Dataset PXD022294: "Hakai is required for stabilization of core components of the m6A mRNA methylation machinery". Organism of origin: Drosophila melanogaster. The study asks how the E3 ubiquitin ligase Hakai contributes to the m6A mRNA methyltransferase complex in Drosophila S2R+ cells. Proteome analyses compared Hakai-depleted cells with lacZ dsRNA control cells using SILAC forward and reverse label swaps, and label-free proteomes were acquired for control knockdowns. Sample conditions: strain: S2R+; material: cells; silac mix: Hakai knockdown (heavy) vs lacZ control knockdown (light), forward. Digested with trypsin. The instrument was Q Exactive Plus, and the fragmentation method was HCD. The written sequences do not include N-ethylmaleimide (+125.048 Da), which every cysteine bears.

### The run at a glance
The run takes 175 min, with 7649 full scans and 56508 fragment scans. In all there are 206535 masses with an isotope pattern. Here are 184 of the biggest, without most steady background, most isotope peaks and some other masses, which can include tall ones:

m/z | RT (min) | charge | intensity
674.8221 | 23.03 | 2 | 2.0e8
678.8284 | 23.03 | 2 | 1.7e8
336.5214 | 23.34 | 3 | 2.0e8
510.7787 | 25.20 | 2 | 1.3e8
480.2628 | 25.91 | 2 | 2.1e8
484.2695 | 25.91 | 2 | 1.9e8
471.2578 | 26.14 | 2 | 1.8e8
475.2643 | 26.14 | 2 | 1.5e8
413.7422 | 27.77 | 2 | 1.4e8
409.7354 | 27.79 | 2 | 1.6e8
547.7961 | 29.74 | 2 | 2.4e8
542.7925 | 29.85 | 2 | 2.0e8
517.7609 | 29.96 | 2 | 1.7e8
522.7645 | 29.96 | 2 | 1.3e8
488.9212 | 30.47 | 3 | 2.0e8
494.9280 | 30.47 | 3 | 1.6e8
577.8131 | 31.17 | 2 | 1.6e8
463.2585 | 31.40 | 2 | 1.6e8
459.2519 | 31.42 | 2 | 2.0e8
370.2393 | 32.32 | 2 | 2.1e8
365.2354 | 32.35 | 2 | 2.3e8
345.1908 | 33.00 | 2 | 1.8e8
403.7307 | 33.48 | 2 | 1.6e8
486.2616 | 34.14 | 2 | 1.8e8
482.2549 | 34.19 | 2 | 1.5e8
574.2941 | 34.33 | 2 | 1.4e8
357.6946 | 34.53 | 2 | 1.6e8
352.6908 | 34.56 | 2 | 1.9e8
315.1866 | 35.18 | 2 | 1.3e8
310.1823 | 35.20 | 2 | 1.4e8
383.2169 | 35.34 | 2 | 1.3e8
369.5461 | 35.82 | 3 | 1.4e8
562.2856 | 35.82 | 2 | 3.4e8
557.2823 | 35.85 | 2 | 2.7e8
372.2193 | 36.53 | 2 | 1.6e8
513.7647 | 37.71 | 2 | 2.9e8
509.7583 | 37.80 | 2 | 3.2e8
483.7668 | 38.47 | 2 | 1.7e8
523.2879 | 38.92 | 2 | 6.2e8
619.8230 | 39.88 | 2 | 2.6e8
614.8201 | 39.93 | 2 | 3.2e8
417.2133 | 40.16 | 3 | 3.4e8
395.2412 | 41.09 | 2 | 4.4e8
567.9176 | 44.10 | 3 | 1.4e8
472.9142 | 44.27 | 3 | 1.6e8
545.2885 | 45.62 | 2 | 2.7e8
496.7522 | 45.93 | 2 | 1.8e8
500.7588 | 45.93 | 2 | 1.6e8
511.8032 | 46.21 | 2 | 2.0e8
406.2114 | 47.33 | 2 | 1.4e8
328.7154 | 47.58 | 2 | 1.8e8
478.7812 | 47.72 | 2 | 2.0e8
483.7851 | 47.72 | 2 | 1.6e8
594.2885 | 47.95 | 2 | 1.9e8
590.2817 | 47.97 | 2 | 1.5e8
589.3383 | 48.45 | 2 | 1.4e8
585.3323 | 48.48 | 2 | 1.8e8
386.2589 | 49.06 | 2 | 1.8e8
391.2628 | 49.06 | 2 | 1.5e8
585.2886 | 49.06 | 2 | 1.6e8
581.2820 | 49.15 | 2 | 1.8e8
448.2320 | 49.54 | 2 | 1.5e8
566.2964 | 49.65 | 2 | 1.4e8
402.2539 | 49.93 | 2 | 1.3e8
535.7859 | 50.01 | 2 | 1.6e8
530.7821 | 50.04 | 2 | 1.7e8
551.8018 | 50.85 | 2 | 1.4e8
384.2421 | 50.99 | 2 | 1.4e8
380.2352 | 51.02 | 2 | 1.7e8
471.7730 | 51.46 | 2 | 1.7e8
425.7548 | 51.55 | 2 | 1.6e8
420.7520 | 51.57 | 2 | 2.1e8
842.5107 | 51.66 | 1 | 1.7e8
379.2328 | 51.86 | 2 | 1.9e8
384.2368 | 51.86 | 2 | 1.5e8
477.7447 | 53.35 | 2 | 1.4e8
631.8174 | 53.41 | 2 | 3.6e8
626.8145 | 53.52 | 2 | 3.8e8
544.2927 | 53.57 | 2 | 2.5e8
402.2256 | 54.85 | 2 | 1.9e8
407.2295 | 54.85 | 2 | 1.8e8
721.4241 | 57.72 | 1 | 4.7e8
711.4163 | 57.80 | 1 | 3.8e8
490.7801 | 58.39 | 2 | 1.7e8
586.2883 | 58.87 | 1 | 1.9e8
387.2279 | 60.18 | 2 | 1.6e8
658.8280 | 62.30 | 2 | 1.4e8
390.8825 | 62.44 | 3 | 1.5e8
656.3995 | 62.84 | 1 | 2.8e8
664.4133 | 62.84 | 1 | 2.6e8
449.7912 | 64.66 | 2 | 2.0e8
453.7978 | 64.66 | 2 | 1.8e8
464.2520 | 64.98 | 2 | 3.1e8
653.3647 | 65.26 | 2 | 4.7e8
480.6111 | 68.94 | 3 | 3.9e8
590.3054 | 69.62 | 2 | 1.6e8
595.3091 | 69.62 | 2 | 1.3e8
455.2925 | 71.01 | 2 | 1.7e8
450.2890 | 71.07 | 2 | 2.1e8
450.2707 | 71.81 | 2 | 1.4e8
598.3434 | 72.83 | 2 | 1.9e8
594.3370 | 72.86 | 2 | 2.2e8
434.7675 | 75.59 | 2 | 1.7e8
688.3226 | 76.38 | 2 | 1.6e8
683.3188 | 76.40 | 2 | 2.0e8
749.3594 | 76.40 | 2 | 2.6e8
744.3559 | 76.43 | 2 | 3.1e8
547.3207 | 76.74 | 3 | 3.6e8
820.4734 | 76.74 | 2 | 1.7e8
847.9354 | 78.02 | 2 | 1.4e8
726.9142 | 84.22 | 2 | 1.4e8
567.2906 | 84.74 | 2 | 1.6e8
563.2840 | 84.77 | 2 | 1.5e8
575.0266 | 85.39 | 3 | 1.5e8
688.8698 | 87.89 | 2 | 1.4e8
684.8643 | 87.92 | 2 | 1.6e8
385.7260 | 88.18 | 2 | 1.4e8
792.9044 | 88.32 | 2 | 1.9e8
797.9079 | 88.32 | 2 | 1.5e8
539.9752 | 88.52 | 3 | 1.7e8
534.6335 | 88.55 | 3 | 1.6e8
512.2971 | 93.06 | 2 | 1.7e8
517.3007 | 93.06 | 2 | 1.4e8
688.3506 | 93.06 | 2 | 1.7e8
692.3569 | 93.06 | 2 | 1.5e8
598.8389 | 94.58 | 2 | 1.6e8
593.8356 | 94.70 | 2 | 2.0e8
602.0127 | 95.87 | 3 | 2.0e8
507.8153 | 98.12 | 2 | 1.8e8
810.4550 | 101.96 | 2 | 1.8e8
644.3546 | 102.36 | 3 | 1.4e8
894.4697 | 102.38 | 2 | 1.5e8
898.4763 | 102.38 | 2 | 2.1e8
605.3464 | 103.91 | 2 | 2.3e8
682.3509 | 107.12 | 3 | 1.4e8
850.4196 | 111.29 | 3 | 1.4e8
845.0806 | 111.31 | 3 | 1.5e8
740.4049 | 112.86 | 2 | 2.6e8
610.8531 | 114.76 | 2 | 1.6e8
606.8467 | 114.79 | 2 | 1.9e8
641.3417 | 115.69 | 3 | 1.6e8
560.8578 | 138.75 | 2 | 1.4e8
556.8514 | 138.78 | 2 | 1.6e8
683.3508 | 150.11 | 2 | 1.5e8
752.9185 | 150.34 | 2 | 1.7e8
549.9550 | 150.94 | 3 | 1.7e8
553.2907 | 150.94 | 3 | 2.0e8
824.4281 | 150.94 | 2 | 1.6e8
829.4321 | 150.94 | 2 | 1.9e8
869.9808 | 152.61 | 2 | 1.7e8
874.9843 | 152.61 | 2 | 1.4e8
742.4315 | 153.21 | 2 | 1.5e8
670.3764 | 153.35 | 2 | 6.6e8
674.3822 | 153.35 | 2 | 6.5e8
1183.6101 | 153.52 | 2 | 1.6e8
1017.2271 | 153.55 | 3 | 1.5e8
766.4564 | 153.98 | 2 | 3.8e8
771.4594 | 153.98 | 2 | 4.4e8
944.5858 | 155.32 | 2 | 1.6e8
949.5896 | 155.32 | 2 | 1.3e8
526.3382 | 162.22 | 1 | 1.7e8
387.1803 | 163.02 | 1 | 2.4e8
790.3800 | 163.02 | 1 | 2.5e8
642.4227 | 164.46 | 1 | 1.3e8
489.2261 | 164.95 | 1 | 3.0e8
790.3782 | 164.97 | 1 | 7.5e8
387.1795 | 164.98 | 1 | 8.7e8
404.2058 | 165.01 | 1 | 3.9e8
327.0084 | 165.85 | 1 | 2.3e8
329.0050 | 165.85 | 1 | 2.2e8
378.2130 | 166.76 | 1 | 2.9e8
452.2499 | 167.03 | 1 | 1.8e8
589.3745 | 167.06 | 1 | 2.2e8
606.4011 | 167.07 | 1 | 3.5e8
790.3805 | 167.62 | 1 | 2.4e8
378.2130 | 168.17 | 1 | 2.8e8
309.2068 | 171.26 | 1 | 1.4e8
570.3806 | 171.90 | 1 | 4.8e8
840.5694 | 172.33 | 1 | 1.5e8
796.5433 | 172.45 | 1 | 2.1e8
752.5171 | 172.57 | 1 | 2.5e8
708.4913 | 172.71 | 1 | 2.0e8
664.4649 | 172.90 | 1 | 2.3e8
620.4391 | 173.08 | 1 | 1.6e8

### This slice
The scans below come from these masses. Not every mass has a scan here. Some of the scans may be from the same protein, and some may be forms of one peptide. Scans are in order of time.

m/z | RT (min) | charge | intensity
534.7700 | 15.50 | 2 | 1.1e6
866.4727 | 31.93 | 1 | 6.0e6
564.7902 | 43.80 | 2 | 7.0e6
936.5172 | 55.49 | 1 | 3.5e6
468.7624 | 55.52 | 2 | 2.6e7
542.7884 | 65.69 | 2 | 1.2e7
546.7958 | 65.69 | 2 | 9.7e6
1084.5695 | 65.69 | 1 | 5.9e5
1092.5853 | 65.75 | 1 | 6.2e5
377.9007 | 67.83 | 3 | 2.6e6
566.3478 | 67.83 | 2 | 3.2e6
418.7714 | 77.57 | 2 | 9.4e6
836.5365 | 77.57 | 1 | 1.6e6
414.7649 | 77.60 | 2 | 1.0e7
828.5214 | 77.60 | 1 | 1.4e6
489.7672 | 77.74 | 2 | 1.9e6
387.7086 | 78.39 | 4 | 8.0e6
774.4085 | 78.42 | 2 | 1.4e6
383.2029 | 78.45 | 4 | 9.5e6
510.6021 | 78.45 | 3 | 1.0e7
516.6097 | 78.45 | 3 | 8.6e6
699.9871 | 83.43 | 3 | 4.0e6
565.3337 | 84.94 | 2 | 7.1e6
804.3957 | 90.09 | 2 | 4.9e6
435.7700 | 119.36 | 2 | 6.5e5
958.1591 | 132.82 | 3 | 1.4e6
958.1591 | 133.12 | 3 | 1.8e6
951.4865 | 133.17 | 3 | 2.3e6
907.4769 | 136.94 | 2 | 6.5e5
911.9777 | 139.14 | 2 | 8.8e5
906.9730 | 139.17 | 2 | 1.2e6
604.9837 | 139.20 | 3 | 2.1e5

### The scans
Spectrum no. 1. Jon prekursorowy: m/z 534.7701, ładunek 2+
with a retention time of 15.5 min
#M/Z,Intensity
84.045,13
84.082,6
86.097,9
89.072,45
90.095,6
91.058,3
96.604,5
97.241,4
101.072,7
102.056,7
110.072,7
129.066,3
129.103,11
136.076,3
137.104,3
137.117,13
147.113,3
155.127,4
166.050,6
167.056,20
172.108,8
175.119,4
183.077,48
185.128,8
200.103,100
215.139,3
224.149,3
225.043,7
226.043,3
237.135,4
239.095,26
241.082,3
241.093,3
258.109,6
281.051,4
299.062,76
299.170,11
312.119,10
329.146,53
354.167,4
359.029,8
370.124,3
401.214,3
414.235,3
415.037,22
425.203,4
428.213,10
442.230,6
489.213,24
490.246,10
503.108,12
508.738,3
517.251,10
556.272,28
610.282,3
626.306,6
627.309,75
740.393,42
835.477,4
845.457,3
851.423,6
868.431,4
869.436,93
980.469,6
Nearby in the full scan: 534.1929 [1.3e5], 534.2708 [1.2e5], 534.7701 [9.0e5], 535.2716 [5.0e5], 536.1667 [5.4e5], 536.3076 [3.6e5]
Matches:
1. AQEIAQENR(+10.01) | almost certain, 99%
Source protein: Probable methylcrotonoyl-CoA carboxylase beta chain, mitochondrial (Mccc2, Q9V9A7)
Peaks accounted for: 200.103 [b2], 869.436 [y7], 627.309 [y5], 329.146 [b3], 183.077 [b2-NH3], 740.393 [y6], 556.272 [y4], 84.045 [E-H2O immonium], 299.170 [y2], 428.213 [y3], 312.119 [b3-NH3], 490.246 [y8-H2O++], 86.097 [L/I immonium], 172.108 [a2], 185.128 [y1], 101.072 [Q immonium], 102.056 [E immonium], 980.469 [y8-NH3], 851.423 [y7-H2O], 442.230 [b4], 258.109 [int. QE], 425.203 [b4-NH3], 414.235 [a4], 610.282 [y5-NH3]

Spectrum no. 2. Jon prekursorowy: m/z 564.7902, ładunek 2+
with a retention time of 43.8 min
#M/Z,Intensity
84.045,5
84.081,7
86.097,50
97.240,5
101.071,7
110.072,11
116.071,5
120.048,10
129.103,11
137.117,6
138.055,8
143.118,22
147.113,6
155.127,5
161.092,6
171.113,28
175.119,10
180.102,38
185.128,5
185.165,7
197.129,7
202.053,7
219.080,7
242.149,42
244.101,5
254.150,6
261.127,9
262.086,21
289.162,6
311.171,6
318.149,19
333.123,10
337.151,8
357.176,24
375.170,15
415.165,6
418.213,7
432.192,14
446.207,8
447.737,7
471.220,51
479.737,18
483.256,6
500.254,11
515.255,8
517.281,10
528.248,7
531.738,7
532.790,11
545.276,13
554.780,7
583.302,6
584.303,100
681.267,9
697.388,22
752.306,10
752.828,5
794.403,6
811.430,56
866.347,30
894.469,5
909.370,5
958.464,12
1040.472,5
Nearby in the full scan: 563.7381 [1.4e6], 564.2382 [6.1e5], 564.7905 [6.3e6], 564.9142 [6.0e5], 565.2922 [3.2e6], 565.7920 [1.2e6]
Matches:
1. VNMSLNLGDR(+10.01) | highly likely, 90%
Source protein: non-specific serine/threonine protein kinase (Tlk, B7Z126)
Peaks accounted for: 584.303 [y5], 86.097 [L/I immonium], 357.176 [y3], 697.388 [y6], 432.192 [b4], 545.276 [b5], 333.123 [int. NMS], 517.281 [a5], 446.207 [int. NMSL], 515.255 [y9++], 528.248 [b5-NH3], 415.165 [b4-NH3], 185.128 [y1]

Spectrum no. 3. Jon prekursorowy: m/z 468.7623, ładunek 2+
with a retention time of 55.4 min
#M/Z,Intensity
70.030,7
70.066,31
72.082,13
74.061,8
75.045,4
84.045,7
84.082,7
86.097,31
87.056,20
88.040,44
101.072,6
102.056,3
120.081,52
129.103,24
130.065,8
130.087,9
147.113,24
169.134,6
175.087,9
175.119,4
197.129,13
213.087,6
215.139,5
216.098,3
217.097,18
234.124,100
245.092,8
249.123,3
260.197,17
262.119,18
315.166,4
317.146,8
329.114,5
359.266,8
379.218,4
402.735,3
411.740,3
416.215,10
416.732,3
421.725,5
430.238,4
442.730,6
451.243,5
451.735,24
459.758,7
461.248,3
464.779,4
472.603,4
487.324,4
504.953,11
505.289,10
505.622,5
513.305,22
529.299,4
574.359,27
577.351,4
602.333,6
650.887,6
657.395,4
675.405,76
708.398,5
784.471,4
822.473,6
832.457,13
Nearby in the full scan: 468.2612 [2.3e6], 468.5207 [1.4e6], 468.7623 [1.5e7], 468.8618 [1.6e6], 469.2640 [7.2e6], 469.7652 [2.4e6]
Matches:
1. NFTSQVLK | almost certain, 99%
Source protein: Probable methylcrotonoyl-CoA carboxylase beta chain, mitochondrial (Mccc2, Q9V9A7)
Peaks accounted for: 234.124 [a2], 675.405 [y6], 120.081 [F immonium], 86.097 [L/I immonium], 574.359 [y5], 147.113 [y1], 129.103 [y1-H2O], 87.056 [a1], 262.119 [b2], 260.197 [y2], 72.082 [V immonium], 416.215 [int. TSQV], 130.087 [y1-NH3], 317.146 [int. TSQ], 74.061 [T immonium], 359.266 [y3], 245.092 [b2-NH3], 84.045 [Q-NH3 immonium], 84.082 [K-NH3 immonium], 459.758 [prec-H2O++], 101.072 [Q immonium], 822.473 [y7], 487.324 [y4], 657.395 [y6-H2O], 315.166 [int. SQV], 402.735 [y7-H2O++], 249.123 [int. FT], 411.740 [y7++], 216.098 [int. SQ]

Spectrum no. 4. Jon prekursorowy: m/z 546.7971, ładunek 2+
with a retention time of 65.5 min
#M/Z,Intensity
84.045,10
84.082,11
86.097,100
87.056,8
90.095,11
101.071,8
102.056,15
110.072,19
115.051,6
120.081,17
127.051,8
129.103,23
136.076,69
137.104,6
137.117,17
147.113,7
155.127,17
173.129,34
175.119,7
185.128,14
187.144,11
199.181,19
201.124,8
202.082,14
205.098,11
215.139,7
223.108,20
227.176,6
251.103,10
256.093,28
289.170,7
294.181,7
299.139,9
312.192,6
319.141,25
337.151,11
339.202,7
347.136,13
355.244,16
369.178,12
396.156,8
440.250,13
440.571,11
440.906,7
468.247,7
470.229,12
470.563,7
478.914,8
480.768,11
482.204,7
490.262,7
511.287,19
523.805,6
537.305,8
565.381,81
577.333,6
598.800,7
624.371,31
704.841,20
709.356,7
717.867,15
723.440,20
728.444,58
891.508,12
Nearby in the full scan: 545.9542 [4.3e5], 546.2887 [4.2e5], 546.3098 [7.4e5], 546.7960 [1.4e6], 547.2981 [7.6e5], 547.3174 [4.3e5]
Matches:
1. GGSYYPITVK(+8.01) | almost certain, 99%
Source protein: Probable methylcrotonoyl-CoA carboxylase beta chain, mitochondrial (Mccc2, Q9V9A7)
Peaks accounted for: 86.097 [L/I immonium], 565.381 [y5], 136.076 [Y immonium], 728.444 [y6], 137.117 [y1-H2O], 155.127 [y1], 355.244 [y3], 202.082 [b3], 347.136 [b4-H2O], 891.508 [y7], 480.768 [y8-H2O++], 87.056 [a2], 294.181 [int. PIT-H2O], 312.192 [int. PIT], 115.051 [b2]

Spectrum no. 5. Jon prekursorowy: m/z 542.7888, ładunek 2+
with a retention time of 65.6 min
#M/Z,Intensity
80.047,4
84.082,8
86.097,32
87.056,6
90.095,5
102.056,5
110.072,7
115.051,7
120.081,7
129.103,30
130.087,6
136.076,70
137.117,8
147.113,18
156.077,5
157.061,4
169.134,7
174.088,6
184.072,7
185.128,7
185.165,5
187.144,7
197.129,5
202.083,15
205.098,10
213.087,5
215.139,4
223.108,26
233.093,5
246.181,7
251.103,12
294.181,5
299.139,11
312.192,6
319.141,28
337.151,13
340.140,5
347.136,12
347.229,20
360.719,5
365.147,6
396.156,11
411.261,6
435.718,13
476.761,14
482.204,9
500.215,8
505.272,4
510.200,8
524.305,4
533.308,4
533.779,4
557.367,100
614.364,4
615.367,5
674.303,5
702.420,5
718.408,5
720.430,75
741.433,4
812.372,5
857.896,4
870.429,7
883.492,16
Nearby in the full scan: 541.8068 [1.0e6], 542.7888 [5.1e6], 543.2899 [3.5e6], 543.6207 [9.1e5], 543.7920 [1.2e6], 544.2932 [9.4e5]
Relative to scan 4, the neutral mass is about 8.02 Da lighter. The peaks in common include that scan's b2 and b3. Moved by the same mass: scan 4's y1 to 147.113, y3 to 347.229, y5 to 557.367, y6 to 720.430, y7 to 883.492.
Matches:
1. GGSYYPITVK | almost certain, 99%
Source protein: Probable methylcrotonoyl-CoA carboxylase beta chain, mitochondrial (Mccc2, Q9V9A7)
Peaks accounted for: 557.367 [y5], 720.430 [y6], 136.076 [Y immonium], 86.097 [L/I immonium], 129.103 [y1-H2O], 223.108 [int. SY-CO], 347.229 [y3], 147.113 [y1], 883.492 [y7], 202.083 [b3], 476.761 [y8-H2O++], 337.151 [a4], 251.103 [int. SY], 347.136 [b4-H2O], 84.082 [K-NH3 immonium], 510.200 [b5-H2O], 246.181 [y2], 184.072 [b3-H2O], 187.144 [int. IT-CO], 115.051 [b2], 130.087 [y1-NH3], 312.192 [int. PIT], 411.261 [int. PITV], 174.088 [a3], 87.056 [a2], 365.147 [b4], 360.719 [y6++], 197.129 [int. IT-H2O], 233.093 [int. SY-H2O], 702.420 [y6-H2O], 294.181 [int. PIT-H2O], 215.139 [int. IT], 505.272 [y9-H2O++], 533.779 [prec-H2O++]

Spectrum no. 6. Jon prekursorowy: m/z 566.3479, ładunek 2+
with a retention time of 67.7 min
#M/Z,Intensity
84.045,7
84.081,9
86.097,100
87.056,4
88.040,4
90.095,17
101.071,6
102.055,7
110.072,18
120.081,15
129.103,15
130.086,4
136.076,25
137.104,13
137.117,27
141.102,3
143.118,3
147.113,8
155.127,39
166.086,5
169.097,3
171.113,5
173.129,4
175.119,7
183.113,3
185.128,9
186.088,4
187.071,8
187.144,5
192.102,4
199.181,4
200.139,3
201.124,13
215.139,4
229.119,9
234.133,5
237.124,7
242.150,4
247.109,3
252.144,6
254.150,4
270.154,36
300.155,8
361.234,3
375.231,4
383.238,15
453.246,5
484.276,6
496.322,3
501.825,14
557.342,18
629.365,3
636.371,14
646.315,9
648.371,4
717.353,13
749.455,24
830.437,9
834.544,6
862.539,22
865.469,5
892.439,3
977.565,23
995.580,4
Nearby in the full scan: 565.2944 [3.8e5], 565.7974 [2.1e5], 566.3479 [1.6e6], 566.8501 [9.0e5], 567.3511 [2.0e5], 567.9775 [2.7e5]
Matches:
1. ER(+10.01)INLLLDK(+8.01) | almost certain, 98%
Source protein: Probable methylcrotonoyl-CoA carboxylase beta chain, mitochondrial (Mccc2, Q9V9A7)
Peaks accounted for: 86.097 [L/I immonium], 155.127 [y1], 270.154 [y2], 137.117 [y1-H2O], 749.455 [b6], 977.565 [b8], 862.539 [b7], 557.342 [prec-H2O++], 383.238 [y3], 501.825 [y8++], 636.371 [b5], 201.124 [int. LD-CO], 229.119 [int. LD], 102.055 [a1], 84.045 [E-H2O immonium], 252.144 [y2-H2O], 834.544 [a7], 87.056 [N immonium], 88.040 [D immonium], 375.231 [b6++], 496.322 [y4]

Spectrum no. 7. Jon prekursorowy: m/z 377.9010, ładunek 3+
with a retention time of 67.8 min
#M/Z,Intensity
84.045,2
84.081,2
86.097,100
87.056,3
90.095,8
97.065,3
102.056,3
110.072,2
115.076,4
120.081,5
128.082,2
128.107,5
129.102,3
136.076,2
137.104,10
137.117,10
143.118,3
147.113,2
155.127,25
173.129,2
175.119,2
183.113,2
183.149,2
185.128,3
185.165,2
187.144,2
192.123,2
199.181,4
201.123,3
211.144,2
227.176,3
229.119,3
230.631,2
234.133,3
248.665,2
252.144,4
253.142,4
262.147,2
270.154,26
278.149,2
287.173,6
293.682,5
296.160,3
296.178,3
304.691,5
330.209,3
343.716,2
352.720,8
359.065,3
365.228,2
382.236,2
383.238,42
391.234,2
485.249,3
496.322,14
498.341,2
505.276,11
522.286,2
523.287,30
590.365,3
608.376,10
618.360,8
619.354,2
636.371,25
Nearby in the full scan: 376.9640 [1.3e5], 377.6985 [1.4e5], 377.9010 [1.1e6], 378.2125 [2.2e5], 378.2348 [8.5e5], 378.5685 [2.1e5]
The same neutral mass as scan 6, at another charge and at about the same time. The peaks in common include scan 6's b5, y1, y2, y3 and y4.
Matches:
1. ER(+10.01)INLLLDK(+8.01) | almost certain, 99%
Source protein: Probable methylcrotonoyl-CoA carboxylase beta chain, mitochondrial (Mccc2, Q9V9A7)
Peaks accounted for: 86.097 [L/I immonium], 383.238 [y3], 523.287 [b4], 270.154 [y2], 155.127 [y1], 636.371 [b5], 496.322 [y4], 505.276 [b4-H2O], 608.376 [a5], 137.117 [y1-H2O], 618.360 [b5-H2O], 199.181 [int. LL-CO], 252.144 [y2-H2O], 253.142 [b4-H2O++], 227.176 [int. LL], 296.160 [b2], 229.119 [int. LD], 87.056 [N immonium], 201.123 [int. LD-CO], 102.056 [a1], 262.147 [b4++], 84.045 [E-H2O immonium], 192.123 [y3++], 365.228 [y3-H2O], 391.234 [b3-H2O], 278.149 [b2-H2O], 248.665 [y4++]

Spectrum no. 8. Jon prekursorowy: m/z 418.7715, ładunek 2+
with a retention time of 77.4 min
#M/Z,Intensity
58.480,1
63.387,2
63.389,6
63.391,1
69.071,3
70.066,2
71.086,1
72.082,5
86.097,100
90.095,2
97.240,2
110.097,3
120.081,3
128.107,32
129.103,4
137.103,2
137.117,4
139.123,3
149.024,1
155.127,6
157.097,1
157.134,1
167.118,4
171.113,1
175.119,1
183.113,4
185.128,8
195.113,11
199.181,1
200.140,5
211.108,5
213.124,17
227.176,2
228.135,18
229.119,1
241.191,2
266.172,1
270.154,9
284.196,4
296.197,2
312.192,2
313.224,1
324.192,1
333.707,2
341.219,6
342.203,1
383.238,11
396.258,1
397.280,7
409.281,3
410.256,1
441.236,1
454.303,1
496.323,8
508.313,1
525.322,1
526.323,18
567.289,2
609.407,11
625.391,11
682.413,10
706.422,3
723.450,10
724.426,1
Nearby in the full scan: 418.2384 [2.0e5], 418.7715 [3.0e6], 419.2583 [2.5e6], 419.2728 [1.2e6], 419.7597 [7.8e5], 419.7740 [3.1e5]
Relative to scan 7, the neutral mass is about 295.15 Da lighter. Recurring here: scan 7's y1, y2, y3 and y4. Shifted by that mass: scan 7's b4 to 228.135 (b2 here), b5 to 341.219 (b3 here).
Matches:
1. INLLLDK(+8.01) | almost certain, 99%
Source protein: Probable methylcrotonoyl-CoA carboxylase beta chain, mitochondrial (Mccc2, Q9V9A7)
Peaks accounted for: 86.097 [L/I immonium], 228.135 [b2], 609.407 [y5], 383.238 [y3], 682.413 [b6], 723.450 [y6], 270.154 [y2], 496.323 [y4], 155.127 [y1], 341.219 [b3], 200.140 [a2], 211.108 [b2-NH3], 137.117 [y1-H2O], 706.422 [y6-NH3], 227.176 [int. LL], 199.181 [int. LL-CO], 229.119 [int. LD], 324.192 [b3-NH3], 342.203 [int. LLD], 454.303 [b4], 410.256 [prec-NH3++], 313.224 [a3]

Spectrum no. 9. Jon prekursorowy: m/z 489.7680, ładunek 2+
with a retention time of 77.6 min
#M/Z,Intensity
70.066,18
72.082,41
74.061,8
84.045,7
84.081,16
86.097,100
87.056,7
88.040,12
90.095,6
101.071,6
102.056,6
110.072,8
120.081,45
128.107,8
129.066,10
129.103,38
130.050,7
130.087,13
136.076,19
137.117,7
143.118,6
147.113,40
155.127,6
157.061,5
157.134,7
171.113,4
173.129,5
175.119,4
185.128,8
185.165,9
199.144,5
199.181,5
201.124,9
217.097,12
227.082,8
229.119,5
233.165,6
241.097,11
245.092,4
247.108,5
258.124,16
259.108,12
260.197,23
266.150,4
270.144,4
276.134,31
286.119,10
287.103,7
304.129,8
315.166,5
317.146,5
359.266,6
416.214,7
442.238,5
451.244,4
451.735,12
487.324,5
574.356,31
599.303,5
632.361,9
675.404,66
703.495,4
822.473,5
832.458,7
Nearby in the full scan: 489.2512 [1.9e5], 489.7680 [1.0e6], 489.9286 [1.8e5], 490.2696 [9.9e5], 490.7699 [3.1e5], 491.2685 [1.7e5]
Compared with scan 3, the neutral mass is about 42.01 Da heavier. The peaks in common include that scan's y1, y2, y3, y4, y5, y6 and y7. Shifted by that mass: that scan's b2 to 304.129.
Matches:
1. (+42.01)-NFTSQVLK | more likely than not, 80%
Source protein: Probable methylcrotonoyl-CoA carboxylase beta chain, mitochondrial (Mccc2, Q9V9A7), if the peptide is right
Peaks accounted for: 86.097 [L/I immonium], 675.404 [y6], 120.081 [F immonium], 72.082 [V immonium], 147.113 [y1], 129.103 [y1-H2O], 276.134 [a2], 574.356 [y5], 260.197 [y2], 84.081 [K-NH3 immonium], 130.087 [y1-NH3], 129.066 [a1], 286.119 [b2-H2O], 304.129 [b2], 74.061 [T immonium], 87.056 [N immonium], 287.103 [b2-NH3], 84.045 [Q-NH3 immonium], 416.214 [int. TSQV], 101.071 [Q immonium], 359.266 [y3], 317.146 [int. TSQ], 487.324 [y4], 315.166 [int. SQV], 822.473 [y7], 157.061 [b1]

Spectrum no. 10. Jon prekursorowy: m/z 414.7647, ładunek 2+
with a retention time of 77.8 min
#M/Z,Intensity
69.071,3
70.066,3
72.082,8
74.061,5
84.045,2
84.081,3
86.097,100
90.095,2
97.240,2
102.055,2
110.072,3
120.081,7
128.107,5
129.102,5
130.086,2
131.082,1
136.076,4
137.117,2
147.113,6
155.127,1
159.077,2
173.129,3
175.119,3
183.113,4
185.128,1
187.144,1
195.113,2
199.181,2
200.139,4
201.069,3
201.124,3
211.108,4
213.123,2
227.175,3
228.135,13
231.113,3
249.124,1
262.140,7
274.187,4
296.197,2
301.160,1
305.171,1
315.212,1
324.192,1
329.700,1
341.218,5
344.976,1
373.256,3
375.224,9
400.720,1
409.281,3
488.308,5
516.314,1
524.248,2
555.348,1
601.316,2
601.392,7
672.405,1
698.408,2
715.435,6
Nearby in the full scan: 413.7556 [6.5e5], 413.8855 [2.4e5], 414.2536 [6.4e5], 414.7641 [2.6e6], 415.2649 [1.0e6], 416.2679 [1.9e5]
Against scan 8, the neutral mass is about 8.01 Da lighter. Shared peaks include scan 8's b2 and b3. Moved by the same mass: that scan's y1 to 147.113, y2 to 262.140, y3 to 375.224, y4 to 488.308, y5 to 601.392.
Matches:
1. INLLLDK | almost certain, 98%
Source protein: Probable methylcrotonoyl-CoA carboxylase beta chain, mitochondrial (Mccc2, Q9V9A7)
Peaks accounted for: 86.097 [L/I immonium], 228.135 [b2], 375.224 [y3], 601.392 [y5], 262.140 [y2], 715.435 [y6], 147.113 [y1], 488.308 [y4], 341.218 [b3], 129.102 [y1-H2O], 200.139 [a2], 211.108 [b2-NH3], 227.175 [int. LL], 84.081 [K-NH3 immonium], 130.086 [y1-NH3], 199.181 [int. LL-CO], 698.408 [y6-NH3], 324.192 [b3-NH3]

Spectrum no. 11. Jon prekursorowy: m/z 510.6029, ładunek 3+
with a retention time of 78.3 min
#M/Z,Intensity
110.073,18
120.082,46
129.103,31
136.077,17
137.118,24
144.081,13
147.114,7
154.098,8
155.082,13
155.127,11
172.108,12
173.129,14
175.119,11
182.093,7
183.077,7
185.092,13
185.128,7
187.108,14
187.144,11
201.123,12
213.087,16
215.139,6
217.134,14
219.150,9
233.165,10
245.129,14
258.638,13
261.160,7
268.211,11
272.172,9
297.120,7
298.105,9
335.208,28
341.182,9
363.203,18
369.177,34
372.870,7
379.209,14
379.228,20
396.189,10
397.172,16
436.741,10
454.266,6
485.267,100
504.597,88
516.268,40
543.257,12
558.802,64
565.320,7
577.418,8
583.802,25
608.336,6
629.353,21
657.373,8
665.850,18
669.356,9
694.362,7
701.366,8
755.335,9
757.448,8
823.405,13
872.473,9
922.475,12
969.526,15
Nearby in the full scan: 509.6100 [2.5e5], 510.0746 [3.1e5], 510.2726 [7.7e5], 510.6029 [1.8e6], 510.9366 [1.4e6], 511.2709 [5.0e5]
Matches:
1. QADVFPDKLHFGR | almost certain, 99%
Source protein: Probable methylcrotonoyl-CoA carboxylase beta chain, mitochondrial (Mccc2, Q9V9A7)
Peaks accounted for: 485.267 [y8++], 504.597 [prec-H2O+++], 558.802 [y9++], 120.082 [F immonium], 516.268 [y4], 629.353 [y5], 379.228 [y6++], 665.850 [y11++], 110.073 [H immonium], 397.172 [b4-NH3], 213.087 [int. PD], 969.526 [y8], 217.134 [int. FP-CO], 379.209 [y3], 245.129 [int. FP], 185.092 [int. PD-CO], 258.638 [y4++], 543.257 [b5-H2O], 172.108 [a2], 175.119 [y1], 436.741 [y7++], 396.189 [b4-H2O], 341.182 [int. PDK], 755.335 [b7-H2O], 872.473 [y7], 298.105 [b3-NH3], 757.448 [y6], 701.366 [y12++], 182.093 [b2-H2O], 297.120 [b3-H2O], 183.077 [b2-NH3], 608.336 [y10++], 454.266 [int. PDKL]

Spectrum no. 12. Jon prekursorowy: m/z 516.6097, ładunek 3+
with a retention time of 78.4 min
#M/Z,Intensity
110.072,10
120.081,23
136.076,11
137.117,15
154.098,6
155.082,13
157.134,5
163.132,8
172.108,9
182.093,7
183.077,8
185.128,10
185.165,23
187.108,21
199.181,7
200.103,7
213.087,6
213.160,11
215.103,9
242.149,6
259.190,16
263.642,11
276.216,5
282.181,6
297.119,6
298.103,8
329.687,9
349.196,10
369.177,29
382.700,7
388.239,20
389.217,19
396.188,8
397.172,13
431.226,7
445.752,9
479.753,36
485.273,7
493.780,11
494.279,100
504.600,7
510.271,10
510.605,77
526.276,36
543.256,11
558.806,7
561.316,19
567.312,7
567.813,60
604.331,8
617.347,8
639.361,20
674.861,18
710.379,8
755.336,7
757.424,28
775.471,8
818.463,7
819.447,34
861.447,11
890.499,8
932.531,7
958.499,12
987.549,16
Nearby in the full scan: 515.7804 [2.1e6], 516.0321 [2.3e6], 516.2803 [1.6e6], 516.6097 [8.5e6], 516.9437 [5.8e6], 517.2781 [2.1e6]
Relative to scan 11, the neutral mass is about 18.02 Da heavier. Shifted by that mass, divided by the ion's charge: that scan's y6 to 775.471, y6++ to 388.239, y7 to 890.499, y7++ to 445.752, y8 to 987.549.
Matches:
1. QADVFPDK(+8.01)LHFGR(+10.01) | almost certain, 99%
Source protein: Probable methylcrotonoyl-CoA carboxylase beta chain, mitochondrial (Mccc2, Q9V9A7)
Peaks accounted for: 494.279 [y8++], 510.605 [prec-H2O+++], 567.813 [y9++], 526.276 [y4], 120.081 [F immonium], 187.108 [int. DV-CO], 639.361 [y5], 388.239 [y6++], 389.217 [y3], 674.861 [y11++], 987.549 [y8], 397.172 [b4-NH3], 263.642 [y4++], 543.256 [b5-H2O], 110.072 [H immonium], 349.196 [int. PDK(+8.01)], 185.128 [y1], 445.752 [y7++], 215.103 [int. DV], 172.108 [a2], 617.347 [y10++], 396.188 [b4-H2O], 298.103 [b3-NH3], 183.077 [b2-NH3], 775.471 [y6], 710.379 [y12++], 890.499 [y7], 755.336 [b7-H2O], 200.103 [b2], 558.806 [y9-H2O++], 485.273 [y8-H2O++], 182.093 [b2-H2O], 297.119 [b3-H2O], 242.149 [y2], 213.087 [int. PD]

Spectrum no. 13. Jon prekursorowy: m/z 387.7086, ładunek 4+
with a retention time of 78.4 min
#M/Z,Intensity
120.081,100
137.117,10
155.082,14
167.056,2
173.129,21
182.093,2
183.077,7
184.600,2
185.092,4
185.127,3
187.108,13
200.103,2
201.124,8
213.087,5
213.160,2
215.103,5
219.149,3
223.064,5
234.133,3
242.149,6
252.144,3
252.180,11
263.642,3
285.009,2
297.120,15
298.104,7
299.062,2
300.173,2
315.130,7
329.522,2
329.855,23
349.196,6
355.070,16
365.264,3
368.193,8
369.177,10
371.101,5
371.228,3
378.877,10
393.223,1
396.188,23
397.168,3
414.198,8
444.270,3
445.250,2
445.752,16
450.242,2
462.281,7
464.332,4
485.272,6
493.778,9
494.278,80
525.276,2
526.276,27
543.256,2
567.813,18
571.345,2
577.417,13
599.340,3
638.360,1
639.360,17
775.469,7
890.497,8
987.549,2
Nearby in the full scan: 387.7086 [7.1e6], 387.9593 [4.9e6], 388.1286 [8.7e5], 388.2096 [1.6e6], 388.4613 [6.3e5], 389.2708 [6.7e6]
The same neutral mass as scan 12, in a different charge state and at about the same time. Shared peaks include that scan's y4++, y5, y6, y7, y7++, y8, y8++ and y9++.
Matches:
1. QADVFPDK(+8.01)LHFGR(+10.01) | almost certain, 99%
Source protein: Probable methylcrotonoyl-CoA carboxylase beta chain, mitochondrial (Mccc2, Q9V9A7)
Peaks accounted for: 120.081 [F immonium], 494.278 [y8++], 526.276 [y4], 396.188 [b4-H2O], 329.855 [y8+++], 567.813 [y9++], 639.360 [y5], 445.752 [y7++], 297.120 [b3-H2O], 187.108 [int. DV-CO], 378.877 [y9+++], 890.497 [y7], 414.198 [b4], 775.469 [y6], 183.077 [b2-NH3], 315.130 [b3], 298.104 [b3-NH3], 462.281 [int. PDK(+8.01)L], 485.272 [y8-H2O++], 242.149 [y2], 349.196 [int. PDK(+8.01)], 213.087 [int. PD], 215.103 [int. DV], 185.092 [int. PD-CO], 263.642 [y4++], 397.168 [b4-NH3], 252.144 [int. DK(+8.01)], 599.340 [int. PDK(+8.01)LH], 185.127 [y1], 200.103 [b2], 182.093 [b2-H2O], 450.242 [y11+++], 987.549 [y8], 543.256 [b5-H2O]

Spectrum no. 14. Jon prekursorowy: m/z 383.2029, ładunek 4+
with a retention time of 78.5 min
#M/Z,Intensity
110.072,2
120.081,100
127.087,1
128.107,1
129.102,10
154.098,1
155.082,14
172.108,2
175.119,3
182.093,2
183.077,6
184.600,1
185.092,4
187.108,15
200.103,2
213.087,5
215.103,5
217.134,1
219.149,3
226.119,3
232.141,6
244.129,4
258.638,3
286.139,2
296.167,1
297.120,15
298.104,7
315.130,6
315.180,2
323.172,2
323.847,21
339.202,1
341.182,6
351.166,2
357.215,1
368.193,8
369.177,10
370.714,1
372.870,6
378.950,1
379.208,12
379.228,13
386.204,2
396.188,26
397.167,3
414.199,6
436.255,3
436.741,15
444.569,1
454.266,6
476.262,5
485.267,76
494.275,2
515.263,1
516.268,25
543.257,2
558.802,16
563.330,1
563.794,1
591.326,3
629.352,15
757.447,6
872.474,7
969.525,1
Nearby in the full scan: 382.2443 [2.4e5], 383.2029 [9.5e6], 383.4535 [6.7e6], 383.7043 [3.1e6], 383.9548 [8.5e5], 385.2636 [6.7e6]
Same neutral mass as scan 11, at another charge and at about the same time. The peaks in common include scan 11's y5, y6, y6++, y7, y7++, y8, y8++ and y9++.
Matches:
1. QADVFPDKLHFGR | almost certain, 99%
Source protein: Probable methylcrotonoyl-CoA carboxylase beta chain, mitochondrial (Mccc2, Q9V9A7)
Peaks accounted for: 120.081 [F immonium], 485.267 [y8++], 396.188 [b4-H2O], 516.268 [y4], 323.847 [y8+++], 558.802 [y9++], 629.352 [y5], 297.120 [b3-H2O], 187.108 [int. DV-CO], 436.741 [y7++], 379.228 [y6++], 379.208 [y3], 298.104 [b3-NH3], 872.474 [y7], 414.199 [b4], 757.447 [y6], 183.077 [b2-NH3], 372.870 [y9+++], 454.266 [int. PDKL], 315.130 [b3], 232.141 [y2], 341.182 [int. PDK], 476.262 [y8-H2O++], 213.087 [int. PD], 215.103 [int. DV], 244.129 [int. DK], 185.092 [int. PD-CO], 258.638 [y4++], 591.326 [int. PDKLH], 175.119 [y1], 110.072 [H immonium], 200.103 [b2], 494.275 [int. DKLH], 386.204 [a4], 182.093 [b2-H2O], 543.257 [b5-H2O], 286.139 [int. ADV], 172.108 [a2], 315.180 [y5++], 370.714 [y6-NH3++], 969.525 [y8], 357.215 [int. DKL], 378.950 [prec-NH3++++]

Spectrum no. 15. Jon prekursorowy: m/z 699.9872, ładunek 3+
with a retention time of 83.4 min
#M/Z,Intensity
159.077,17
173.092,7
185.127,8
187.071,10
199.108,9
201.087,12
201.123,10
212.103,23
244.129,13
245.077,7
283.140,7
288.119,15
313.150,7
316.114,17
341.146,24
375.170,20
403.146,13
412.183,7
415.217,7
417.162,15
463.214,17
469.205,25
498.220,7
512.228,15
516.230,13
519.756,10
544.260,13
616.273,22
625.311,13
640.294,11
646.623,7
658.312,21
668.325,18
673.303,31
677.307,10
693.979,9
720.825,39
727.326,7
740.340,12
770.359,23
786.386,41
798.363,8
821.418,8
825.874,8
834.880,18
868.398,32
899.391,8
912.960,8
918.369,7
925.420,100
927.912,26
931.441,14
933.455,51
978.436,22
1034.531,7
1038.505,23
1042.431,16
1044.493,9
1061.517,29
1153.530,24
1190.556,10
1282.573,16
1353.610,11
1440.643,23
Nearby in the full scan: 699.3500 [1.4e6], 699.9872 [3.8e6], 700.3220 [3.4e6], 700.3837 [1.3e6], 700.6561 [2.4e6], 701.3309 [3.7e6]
Matches:
1. AATGEEVSAEDLGGADLHCK | almost certain, 99%
Source protein: Probable methylcrotonoyl-CoA carboxylase beta chain, mitochondrial (Mccc2, Q9V9A7)
Peaks accounted for: 925.420 [y8], 720.825 [y13++], 868.398 [y7], 927.912 [y17++], 1153.530 [y10], 1440.643 [y13], 770.359 [y14++], 1038.505 [y9], 978.436 [y18++], 375.170 [y2], 834.880 [y15++], 159.077 [int. TG], 316.114 [int. GEE], 463.214 [y8++], 1282.573 [y11], 1042.431 [b11-H2O], 288.119 [int. TGE], 512.228 [y3], 417.162 [int. TGEE], 403.146 [int. SAED], 625.311 [y4], 244.129 [b3], 201.087 [int. AE], 740.340 [y5], 640.294 [b7-H2O], 1353.610 [y12], 519.756 [y9++], 677.307 [y12++], 187.071 [int. GE], 693.979 [prec-H2O+++], 825.874 [y15-H2O++], 798.363 [b9-H2O], 283.140 [b4-H2O], 412.183 [b5-H2O], 245.077 [int. ED], 727.326 [b8-H2O], 173.092 [int. AT]

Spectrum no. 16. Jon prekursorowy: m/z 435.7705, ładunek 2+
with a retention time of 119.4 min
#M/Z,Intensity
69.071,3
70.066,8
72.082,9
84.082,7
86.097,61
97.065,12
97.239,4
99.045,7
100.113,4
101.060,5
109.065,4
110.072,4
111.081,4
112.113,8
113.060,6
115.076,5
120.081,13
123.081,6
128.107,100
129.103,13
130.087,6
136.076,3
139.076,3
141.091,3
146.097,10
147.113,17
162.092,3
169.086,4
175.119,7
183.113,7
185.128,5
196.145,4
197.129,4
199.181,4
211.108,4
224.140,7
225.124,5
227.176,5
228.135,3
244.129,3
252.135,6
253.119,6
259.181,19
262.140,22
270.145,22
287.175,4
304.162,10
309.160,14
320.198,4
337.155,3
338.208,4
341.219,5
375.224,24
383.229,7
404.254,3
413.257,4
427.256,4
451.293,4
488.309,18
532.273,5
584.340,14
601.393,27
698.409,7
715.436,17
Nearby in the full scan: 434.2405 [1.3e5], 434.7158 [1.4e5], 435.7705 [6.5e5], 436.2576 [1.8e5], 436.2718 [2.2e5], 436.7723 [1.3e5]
Relative to scan 10, this peptide measures about 42.01 Da heavier. Shared peaks include scan 10's y1, y2, y3, y4, y5 and y6. Moved by the same mass: that scan's b2 to 270.145, b3 to 383.229.
Matches:
1. (+42.01)-INLLLDK | more likely than not, 80%
Source protein: Probable methylcrotonoyl-CoA carboxylase beta chain, mitochondrial (Mccc2, Q9V9A7), if the peptide is right
Peaks accounted for: 128.107 [a1], 86.097 [L/I immonium], 601.393 [y5], 375.224 [y3], 270.145 [b2], 262.140 [y2], 488.309 [y4], 147.113 [y1], 715.436 [y6], 129.103 [y1-H2O], 698.409 [y6-NH3], 84.082 [K-NH3 immonium], 383.229 [b3], 130.087 [y1-NH3], 253.119 [b2-NH3], 252.135 [b2-H2O], 227.176 [int. LL], 341.219 [int. NLL], 427.256 [prec-NH3++], 199.181 [int. LL-CO], 228.135 [int. NL], 244.129 [y2-H2O]

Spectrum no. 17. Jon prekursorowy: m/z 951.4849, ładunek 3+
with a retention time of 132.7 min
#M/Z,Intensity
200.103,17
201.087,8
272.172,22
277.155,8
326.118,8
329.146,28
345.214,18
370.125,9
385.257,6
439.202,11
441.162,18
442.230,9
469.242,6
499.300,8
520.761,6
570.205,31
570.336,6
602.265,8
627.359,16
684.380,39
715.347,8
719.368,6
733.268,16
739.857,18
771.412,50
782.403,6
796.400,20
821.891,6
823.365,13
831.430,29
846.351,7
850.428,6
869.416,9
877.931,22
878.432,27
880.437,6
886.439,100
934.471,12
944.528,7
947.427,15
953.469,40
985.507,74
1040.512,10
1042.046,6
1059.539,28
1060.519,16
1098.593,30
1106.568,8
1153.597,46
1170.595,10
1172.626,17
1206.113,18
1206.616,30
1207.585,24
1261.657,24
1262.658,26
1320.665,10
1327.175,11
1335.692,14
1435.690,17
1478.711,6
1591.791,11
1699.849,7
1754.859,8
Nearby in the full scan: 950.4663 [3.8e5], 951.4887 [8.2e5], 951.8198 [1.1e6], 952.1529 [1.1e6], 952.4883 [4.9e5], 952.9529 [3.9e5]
Relative to scan 1, the neutral mass is about 1783.91 Da heavier. The peaks in common include that scan's b2, b3 and b4.
Matches:
1. AQEIAQENRLPCIYLVDSGGANLPR | almost certain, 99%
Source protein: Probable methylcrotonoyl-CoA carboxylase beta chain, mitochondrial (Mccc2, Q9V9A7)
Peaks accounted for: 886.439 [y9], 985.507 [y10], 771.412 [y8], 1153.597 [b10], 684.380 [y7], 1098.593 [y11], 1206.616 [y21++ isotope], 329.146 [b3], 878.432 [b14++ isotope], 1262.658 [y22++], 1261.657 [y12], 877.931 [b14++], 272.172 [y2], 796.400 [b13++], 1206.113 [y21++], 739.857 [b12++], 200.103 [b2], 627.359 [y6], 934.471 [b15++], 1591.791 [b13], 1327.175 [y23++], 439.202 [int. LPC], 1040.512 [b9], 1170.595 [y20++], 869.416 [y9-NH3], 442.230 [b4], 602.265 [int. PCIY], 1754.859 [b14], 715.347 [int. PCIYL], 326.118 [int. PC], 1106.568 [y19++], 499.300 [y4], 277.155 [y5-NH3++], 1699.849 [y15], 570.336 [y5], 1042.046 [y18++], 1478.711 [b12], 850.428 [y15++], 520.761 [b9++], 385.257 [y3]

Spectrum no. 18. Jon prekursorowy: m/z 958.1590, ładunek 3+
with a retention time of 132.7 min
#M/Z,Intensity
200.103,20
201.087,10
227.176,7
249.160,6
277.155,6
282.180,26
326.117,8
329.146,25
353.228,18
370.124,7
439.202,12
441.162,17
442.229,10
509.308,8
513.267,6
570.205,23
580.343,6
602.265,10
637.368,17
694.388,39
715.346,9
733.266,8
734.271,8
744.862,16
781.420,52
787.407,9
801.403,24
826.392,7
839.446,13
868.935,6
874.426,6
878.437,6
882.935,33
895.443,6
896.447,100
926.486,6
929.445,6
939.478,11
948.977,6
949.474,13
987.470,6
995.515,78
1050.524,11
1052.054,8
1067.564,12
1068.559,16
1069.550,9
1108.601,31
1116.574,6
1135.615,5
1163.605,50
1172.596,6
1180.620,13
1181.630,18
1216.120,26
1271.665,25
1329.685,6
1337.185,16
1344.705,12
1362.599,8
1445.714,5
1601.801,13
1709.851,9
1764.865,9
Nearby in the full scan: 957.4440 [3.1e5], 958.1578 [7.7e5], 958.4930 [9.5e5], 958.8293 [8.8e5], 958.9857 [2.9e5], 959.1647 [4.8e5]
Relative to scan 17, this peptide measures about 20.02 Da heavier. The peaks in common include scan 17's b2, b3 and b4. Shifted by that mass, divided by the ion's charge: scan 17's y18++ to 1052.054, y19++ to 1116.574, y21++ to 1216.120, y23++ to 1337.185.
Matches:
1. AQEIAQENR(+10.01)LPCIYLVDSGGANLPR(+10.01) | almost certain, 99%
Source protein: Probable methylcrotonoyl-CoA carboxylase beta chain, mitochondrial (Mccc2, Q9V9A7)
Peaks accounted for: 896.447 [y9], 995.515 [y10], 781.420 [y8], 1163.605 [b10], 694.388 [y7], 882.935 [b14++], 1108.601 [y11], 282.180 [y2], 1216.120 [y21++], 329.146 [b3], 1271.665 [y12], 801.403 [b13++], 200.103 [b2], 637.368 [y6], 744.862 [b12++], 1337.185 [y23++], 1601.801 [b13], 439.202 [int. LPC], 939.478 [b15++], 1050.524 [b9], 442.229 [b4], 602.265 [int. PCIY], 1709.851 [y15], 1764.865 [b14], 715.346 [int. PCIYL], 326.117 [int. PC], 509.308 [y4], 1052.054 [y18++], 277.155 [int. IY], 1116.574 [y19++], 580.343 [y5], 249.160 [int. IY-CO], 513.267 [b5], 874.426 [b14-NH3++], 878.437 [y9-H2O], 1135.615 [a10]

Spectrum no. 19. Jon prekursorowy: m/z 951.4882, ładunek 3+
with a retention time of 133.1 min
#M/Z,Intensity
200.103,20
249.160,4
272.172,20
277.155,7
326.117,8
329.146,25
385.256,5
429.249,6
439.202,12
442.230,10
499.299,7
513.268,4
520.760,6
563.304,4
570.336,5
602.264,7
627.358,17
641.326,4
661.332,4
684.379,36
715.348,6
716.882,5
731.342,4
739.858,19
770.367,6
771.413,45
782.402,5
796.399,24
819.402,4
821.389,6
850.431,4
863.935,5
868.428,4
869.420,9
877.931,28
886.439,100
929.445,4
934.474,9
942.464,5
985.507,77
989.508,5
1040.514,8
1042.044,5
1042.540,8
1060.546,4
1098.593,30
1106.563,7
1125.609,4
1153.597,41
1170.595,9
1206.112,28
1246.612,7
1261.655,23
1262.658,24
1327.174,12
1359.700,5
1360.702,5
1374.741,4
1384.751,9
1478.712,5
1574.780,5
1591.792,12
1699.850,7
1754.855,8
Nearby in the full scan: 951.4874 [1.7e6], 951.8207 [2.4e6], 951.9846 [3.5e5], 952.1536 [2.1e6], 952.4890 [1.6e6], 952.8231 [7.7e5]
The same precursor as scan 17 and at about the same time. Recurring here: that scan's y15, y15++, y18++, y19++, y20++, y21++, y22++ and y23++.
Matches:
1. AQEIAQENRLPCIYLVDSGGANLPR | almost certain, 99%
Source protein: Probable methylcrotonoyl-CoA carboxylase beta chain, mitochondrial (Mccc2, Q9V9A7)
Peaks accounted for: 886.439 [y9], 985.507 [y10], 771.413 [y8], 1153.597 [b10], 684.379 [y7], 1098.593 [y11], 877.931 [b14++], 1206.112 [y21++], 329.146 [b3], 1262.658 [y22++], 796.399 [b13++], 1261.655 [y12], 200.103 [b2], 272.172 [y2], 739.858 [b12++], 627.358 [y6], 1591.792 [b13], 1327.174 [y23++], 439.202 [int. LPC], 442.230 [b4], 934.474 [b15++], 1170.595 [y20++], 869.420 [y9-NH3], 326.117 [int. PC], 1042.540 [y18++ isotope], 1040.514 [b9], 1754.855 [b14], 1699.850 [y15], 499.299 [y4], 1106.563 [y19++], 277.155 [int. IY], 602.264 [int. PCIY], 715.348 [int. PCIYL], 520.760 [b9++], 770.367 [b7], 385.256 [y3], 570.336 [y5], 1478.712 [b12], 1042.044 [y18++], 850.431 [y15++], 249.160 [int. IY-CO], 1125.609 [a10], 731.342 [b12-NH3++], 513.268 [b5], 868.428 [y9-H2O], 641.326 [b6], 1374.741 [y13]

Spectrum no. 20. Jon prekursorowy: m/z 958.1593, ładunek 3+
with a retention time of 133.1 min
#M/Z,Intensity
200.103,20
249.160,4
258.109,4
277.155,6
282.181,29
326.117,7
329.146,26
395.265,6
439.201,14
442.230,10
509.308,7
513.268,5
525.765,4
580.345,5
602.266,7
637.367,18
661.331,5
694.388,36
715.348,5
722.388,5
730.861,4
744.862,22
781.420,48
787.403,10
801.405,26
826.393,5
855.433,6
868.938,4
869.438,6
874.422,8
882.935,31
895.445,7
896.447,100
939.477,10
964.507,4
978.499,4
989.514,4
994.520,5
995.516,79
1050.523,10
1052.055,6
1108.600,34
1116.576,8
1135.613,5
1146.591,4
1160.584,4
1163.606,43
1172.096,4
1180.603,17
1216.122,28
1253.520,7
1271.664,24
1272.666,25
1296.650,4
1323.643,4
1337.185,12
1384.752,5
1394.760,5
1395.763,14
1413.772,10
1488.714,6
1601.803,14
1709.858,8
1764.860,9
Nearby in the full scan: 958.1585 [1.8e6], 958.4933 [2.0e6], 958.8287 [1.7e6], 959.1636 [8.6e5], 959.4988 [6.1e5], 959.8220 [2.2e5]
Same precursor as scan 18 and at about the same time. The peaks in common include that scan's y10, y11, y12, y15, y18++, y19++, y21++ and y23++.
Matches:
1. AQEIAQENR(+10.01)LPCIYLVDSGGANLPR(+10.01) | almost certain, 99%
Source protein: Probable methylcrotonoyl-CoA carboxylase beta chain, mitochondrial (Mccc2, Q9V9A7)
Peaks accounted for: 896.447 [y9], 995.516 [y10], 781.420 [y8], 1163.606 [b10], 694.388 [y7], 1108.600 [y11], 882.935 [b14++], 282.181 [y2], 1216.122 [y21++], 329.146 [b3], 801.405 [b13++], 1272.666 [y22++], 1271.664 [y12], 744.862 [b12++], 200.103 [b2], 637.367 [y6], 1180.603 [y20++], 1601.803 [b13], 439.201 [int. LPC], 1337.185 [y23++], 1050.523 [b9], 939.477 [b15++], 442.230 [b4], 1764.860 [b14], 874.422 [b14-NH3++], 1116.576 [y19++], 1709.858 [y15], 326.117 [int. PC], 509.308 [y4], 602.266 [int. PCIY], 855.433 [y15++], 277.155 [int. IY], 395.265 [y3], 1488.714 [b12], 1052.055 [y18++], 1384.752 [y13], 715.348 [int. PCIYL], 513.268 [b5], 1135.613 [a10], 580.345 [y5], 249.160 [int. IY-CO], 1172.096 [y20-NH3++], 525.765 [b9++], 258.109 [int. QE]

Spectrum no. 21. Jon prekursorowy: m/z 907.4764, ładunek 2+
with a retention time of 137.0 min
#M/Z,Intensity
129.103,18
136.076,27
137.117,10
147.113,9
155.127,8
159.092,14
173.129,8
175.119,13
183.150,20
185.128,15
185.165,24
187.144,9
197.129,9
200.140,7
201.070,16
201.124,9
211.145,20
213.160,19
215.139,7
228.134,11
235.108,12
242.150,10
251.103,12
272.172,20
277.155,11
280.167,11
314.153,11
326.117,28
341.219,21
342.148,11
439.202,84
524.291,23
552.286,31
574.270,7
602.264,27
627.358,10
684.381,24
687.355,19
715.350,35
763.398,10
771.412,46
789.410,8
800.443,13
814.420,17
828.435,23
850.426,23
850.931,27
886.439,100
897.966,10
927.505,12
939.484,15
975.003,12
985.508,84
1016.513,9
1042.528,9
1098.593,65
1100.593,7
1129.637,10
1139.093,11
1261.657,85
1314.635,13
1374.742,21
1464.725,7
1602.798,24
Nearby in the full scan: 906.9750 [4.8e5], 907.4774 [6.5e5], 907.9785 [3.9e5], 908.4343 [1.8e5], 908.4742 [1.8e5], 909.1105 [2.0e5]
Matches:
1. LPCIYLVDSGGANLPR with an M+1 precursor | almost certain, 99%
Source protein: Probable methylcrotonoyl-CoA carboxylase beta chain, mitochondrial (Mccc2, Q9V9A7)
Peaks accounted for: 886.439 [y9], 1261.657 [y12], 439.202 [b3], 985.508 [y10], 1098.593 [y11], 771.412 [y8], 715.350 [b5], 552.286 [b4], 326.117 [int. PC], 602.264 [int. PCIY], 136.076 [Y immonium], 850.931 [y15++ isotope], 684.381 [y7], 1602.798 [y14], 185.165 [int. LV-CO], 828.435 [b6], 850.426 [y15++], 524.291 [a4], 1374.742 [y13], 211.145 [b2], 272.172 [y2], 183.150 [a2], 213.160 [int. LV], 687.355 [a5], 814.420 [int. PCIYLV], 800.443 [a6], 1314.635 [b12], 175.119 [y1], 927.505 [b7], 314.153 [int. CI-CO], 342.148 [int. CI], 277.155 [int. IY], 228.134 [int. NL], 897.966 [prec-H2O++], 627.358 [y6], 1042.528 [b8], 200.140 [int. NL-CO]

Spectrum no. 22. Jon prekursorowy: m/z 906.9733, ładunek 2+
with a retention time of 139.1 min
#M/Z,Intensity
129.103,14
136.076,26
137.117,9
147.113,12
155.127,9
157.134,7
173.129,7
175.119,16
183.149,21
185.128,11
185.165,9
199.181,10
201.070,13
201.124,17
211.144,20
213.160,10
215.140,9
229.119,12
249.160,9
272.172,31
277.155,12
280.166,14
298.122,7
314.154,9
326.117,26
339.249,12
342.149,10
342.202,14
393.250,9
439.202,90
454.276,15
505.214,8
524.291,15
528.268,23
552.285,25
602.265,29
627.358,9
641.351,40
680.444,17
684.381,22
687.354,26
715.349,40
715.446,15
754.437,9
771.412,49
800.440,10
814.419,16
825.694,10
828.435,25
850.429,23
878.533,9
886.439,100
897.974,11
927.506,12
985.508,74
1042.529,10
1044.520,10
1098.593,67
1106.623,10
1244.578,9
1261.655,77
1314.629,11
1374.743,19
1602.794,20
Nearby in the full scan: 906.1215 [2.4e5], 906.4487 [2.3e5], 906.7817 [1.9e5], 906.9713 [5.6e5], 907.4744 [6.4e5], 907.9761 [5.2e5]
Relative to scan 17, the neutral mass is about 1039.50 Da lighter. Recurring here: that scan's y6, y7, y8, y9, y10, y11, y12 and y15++. Shifted by that mass: scan 17's b12 to 439.202 (b3 here), b13 to 552.285 (b4 here), b14 to 715.349 (b5 here).
Matches:
1. LPCIYLVDSGGANLPR | almost certain, 99%
Source protein: Probable methylcrotonoyl-CoA carboxylase beta chain, mitochondrial (Mccc2, Q9V9A7)
Peaks accounted for: 886.439 [y9], 439.202 [b3], 1261.655 [y12], 985.508 [y10], 1098.593 [y11], 771.412 [y8], 715.349 [b5], 272.172 [y2], 602.265 [int. PCIY], 326.117 [int. PC], 136.076 [Y immonium], 687.354 [a5], 552.285 [b4], 828.435 [b6], 850.429 [y15++], 684.381 [y7], 183.149 [a2], 1602.794 [y14], 211.144 [b2], 1374.743 [y13], 814.419 [int. PCIYLV], 175.119 [y1], 524.291 [a4], 927.506 [b7], 277.155 [int. IY], 897.974 [prec-H2O++], 213.160 [int. LV], 800.440 [a6], 342.149 [int. CI], 1042.529 [b8], 627.358 [y6], 249.160 [int. IY-CO], 314.154 [int. CI-CO], 185.165 [int. LV-CO], 505.214 [int. CIY], 298.122 [int. PC-CO]

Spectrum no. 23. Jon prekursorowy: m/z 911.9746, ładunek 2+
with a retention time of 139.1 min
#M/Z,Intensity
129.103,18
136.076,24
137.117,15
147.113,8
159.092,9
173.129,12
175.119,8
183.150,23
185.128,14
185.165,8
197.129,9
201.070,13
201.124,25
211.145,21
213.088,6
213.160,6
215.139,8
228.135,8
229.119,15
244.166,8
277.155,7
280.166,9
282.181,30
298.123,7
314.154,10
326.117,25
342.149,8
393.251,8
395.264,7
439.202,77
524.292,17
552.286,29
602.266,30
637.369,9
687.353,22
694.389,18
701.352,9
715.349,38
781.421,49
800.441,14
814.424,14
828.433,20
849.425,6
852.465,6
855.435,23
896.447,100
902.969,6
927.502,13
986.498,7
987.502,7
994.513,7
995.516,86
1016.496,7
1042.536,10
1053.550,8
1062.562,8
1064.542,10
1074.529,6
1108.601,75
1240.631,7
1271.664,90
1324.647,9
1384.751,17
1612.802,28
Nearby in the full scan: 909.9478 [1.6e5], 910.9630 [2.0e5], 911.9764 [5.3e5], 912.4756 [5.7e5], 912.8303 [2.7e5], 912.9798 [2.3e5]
Compared with scan 22, the neutral mass is about 10.00 Da heavier. Recurring here: scan 22's b2, b3, b4, b5, b6, b7 and b8. Shifted by that mass: that scan's y1 to 185.128, y2 to 282.181, y6 to 637.369, y7 to 694.389, y8 to 781.421.
Matches:
1. LPCIYLVDSGGANLPR(+10.01) | almost certain, 99%
Source protein: Probable methylcrotonoyl-CoA carboxylase beta chain, mitochondrial (Mccc2, Q9V9A7)
Peaks accounted for: 896.447 [y9], 1271.664 [y12], 995.516 [y10], 439.202 [b3], 1108.601 [y11], 781.421 [y8], 715.349 [b5], 282.181 [y2], 602.266 [int. PCIY], 552.286 [b4], 1612.802 [y14], 326.117 [int. PC], 136.076 [Y immonium], 183.150 [a2], 855.435 [y15++], 687.353 [a5], 211.145 [b2], 828.433 [b6], 694.389 [y7], 524.292 [a4], 1384.751 [y13], 814.424 [int. PCIYLV], 185.128 [y1], 800.441 [a6], 927.502 [b7], 1042.536 [b8], 314.154 [int. CI-CO], 637.369 [y6], 228.135 [int. NL], 342.149 [int. CI], 185.165 [int. LV-CO], 298.123 [int. PC-CO], 277.155 [int. IY], 395.264 [y3], 902.969 [prec-H2O++], 213.160 [int. LV]

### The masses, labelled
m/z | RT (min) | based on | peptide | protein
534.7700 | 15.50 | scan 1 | AQEIAQENR(+10.01) | Mccc2
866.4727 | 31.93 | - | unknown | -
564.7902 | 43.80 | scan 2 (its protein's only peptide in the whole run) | VNMSLNLGDR(+10.01) | Tlk (rests on one peptide)
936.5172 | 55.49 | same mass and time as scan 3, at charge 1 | NFTSQVLK | Mccc2
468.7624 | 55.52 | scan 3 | NFTSQVLK | Mccc2
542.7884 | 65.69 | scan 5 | GGSYYPITVK | Mccc2
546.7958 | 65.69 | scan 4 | GGSYYPITVK(+8.01) | Mccc2
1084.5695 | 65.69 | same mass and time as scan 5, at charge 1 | GGSYYPITVK | Mccc2
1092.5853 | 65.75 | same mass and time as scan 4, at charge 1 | GGSYYPITVK(+8.01) | Mccc2
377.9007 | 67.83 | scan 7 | ER(+10.01)INLLLDK(+8.01) | Mccc2
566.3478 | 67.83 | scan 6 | ER(+10.01)INLLLDK(+8.01) | Mccc2
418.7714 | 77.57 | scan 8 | INLLLDK(+8.01) | Mccc2
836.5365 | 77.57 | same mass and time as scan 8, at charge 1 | INLLLDK(+8.01) | Mccc2
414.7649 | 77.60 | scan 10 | INLLLDK | Mccc2
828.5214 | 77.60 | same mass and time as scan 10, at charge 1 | INLLLDK | Mccc2
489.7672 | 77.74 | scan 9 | (+42.01)-NFTSQVLK (uncertain) | Mccc2, if the peptide is right
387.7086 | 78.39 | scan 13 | QADVFPDK(+8.01)LHFGR(+10.01) | Mccc2
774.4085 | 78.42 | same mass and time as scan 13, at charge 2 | QADVFPDK(+8.01)LHFGR(+10.01) | Mccc2
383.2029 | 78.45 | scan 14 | QADVFPDKLHFGR | Mccc2
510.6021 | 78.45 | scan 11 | QADVFPDKLHFGR | Mccc2
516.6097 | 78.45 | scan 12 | QADVFPDK(+8.01)LHFGR(+10.01) | Mccc2
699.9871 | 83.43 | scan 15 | AATGEEVSAEDLGGADLHCK | Mccc2
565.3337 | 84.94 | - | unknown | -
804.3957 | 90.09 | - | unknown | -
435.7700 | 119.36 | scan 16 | (+42.01)-INLLLDK (uncertain) | Mccc2, if the peptide is right
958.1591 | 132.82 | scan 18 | AQEIAQENR(+10.01)LPCIYLVDSGGANLPR(+10.01) | Mccc2
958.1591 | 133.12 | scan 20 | AQEIAQENR(+10.01)LPCIYLVDSGGANLPR(+10.01) | Mccc2
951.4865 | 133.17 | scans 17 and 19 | AQEIAQENRLPCIYLVDSGGANLPR | Mccc2
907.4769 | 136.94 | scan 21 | LPCIYLVDSGGANLPR with an M+1 precursor | Mccc2
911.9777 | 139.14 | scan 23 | LPCIYLVDSGGANLPR(+10.01) | Mccc2
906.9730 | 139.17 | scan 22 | LPCIYLVDSGGANLPR | Mccc2
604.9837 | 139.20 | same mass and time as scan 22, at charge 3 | LPCIYLVDSGGANLPR | Mccc2

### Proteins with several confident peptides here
- Scans 1, 3, 4, 5, 6, 7, 8, 10, 11, 12, 13, 14, 15, 17, 18, 19, 20, 21, 22 and 23: 9 peptides of Probable methylcrotonoyl-CoA carboxylase beta chain, mitochondrial (Mccc2, Q9V9A7). These scans cover residues 57-64, 84-92, 141-150, 155-192 and 248-267 of its 578 residues. Scans 9 and 16 may belong here too.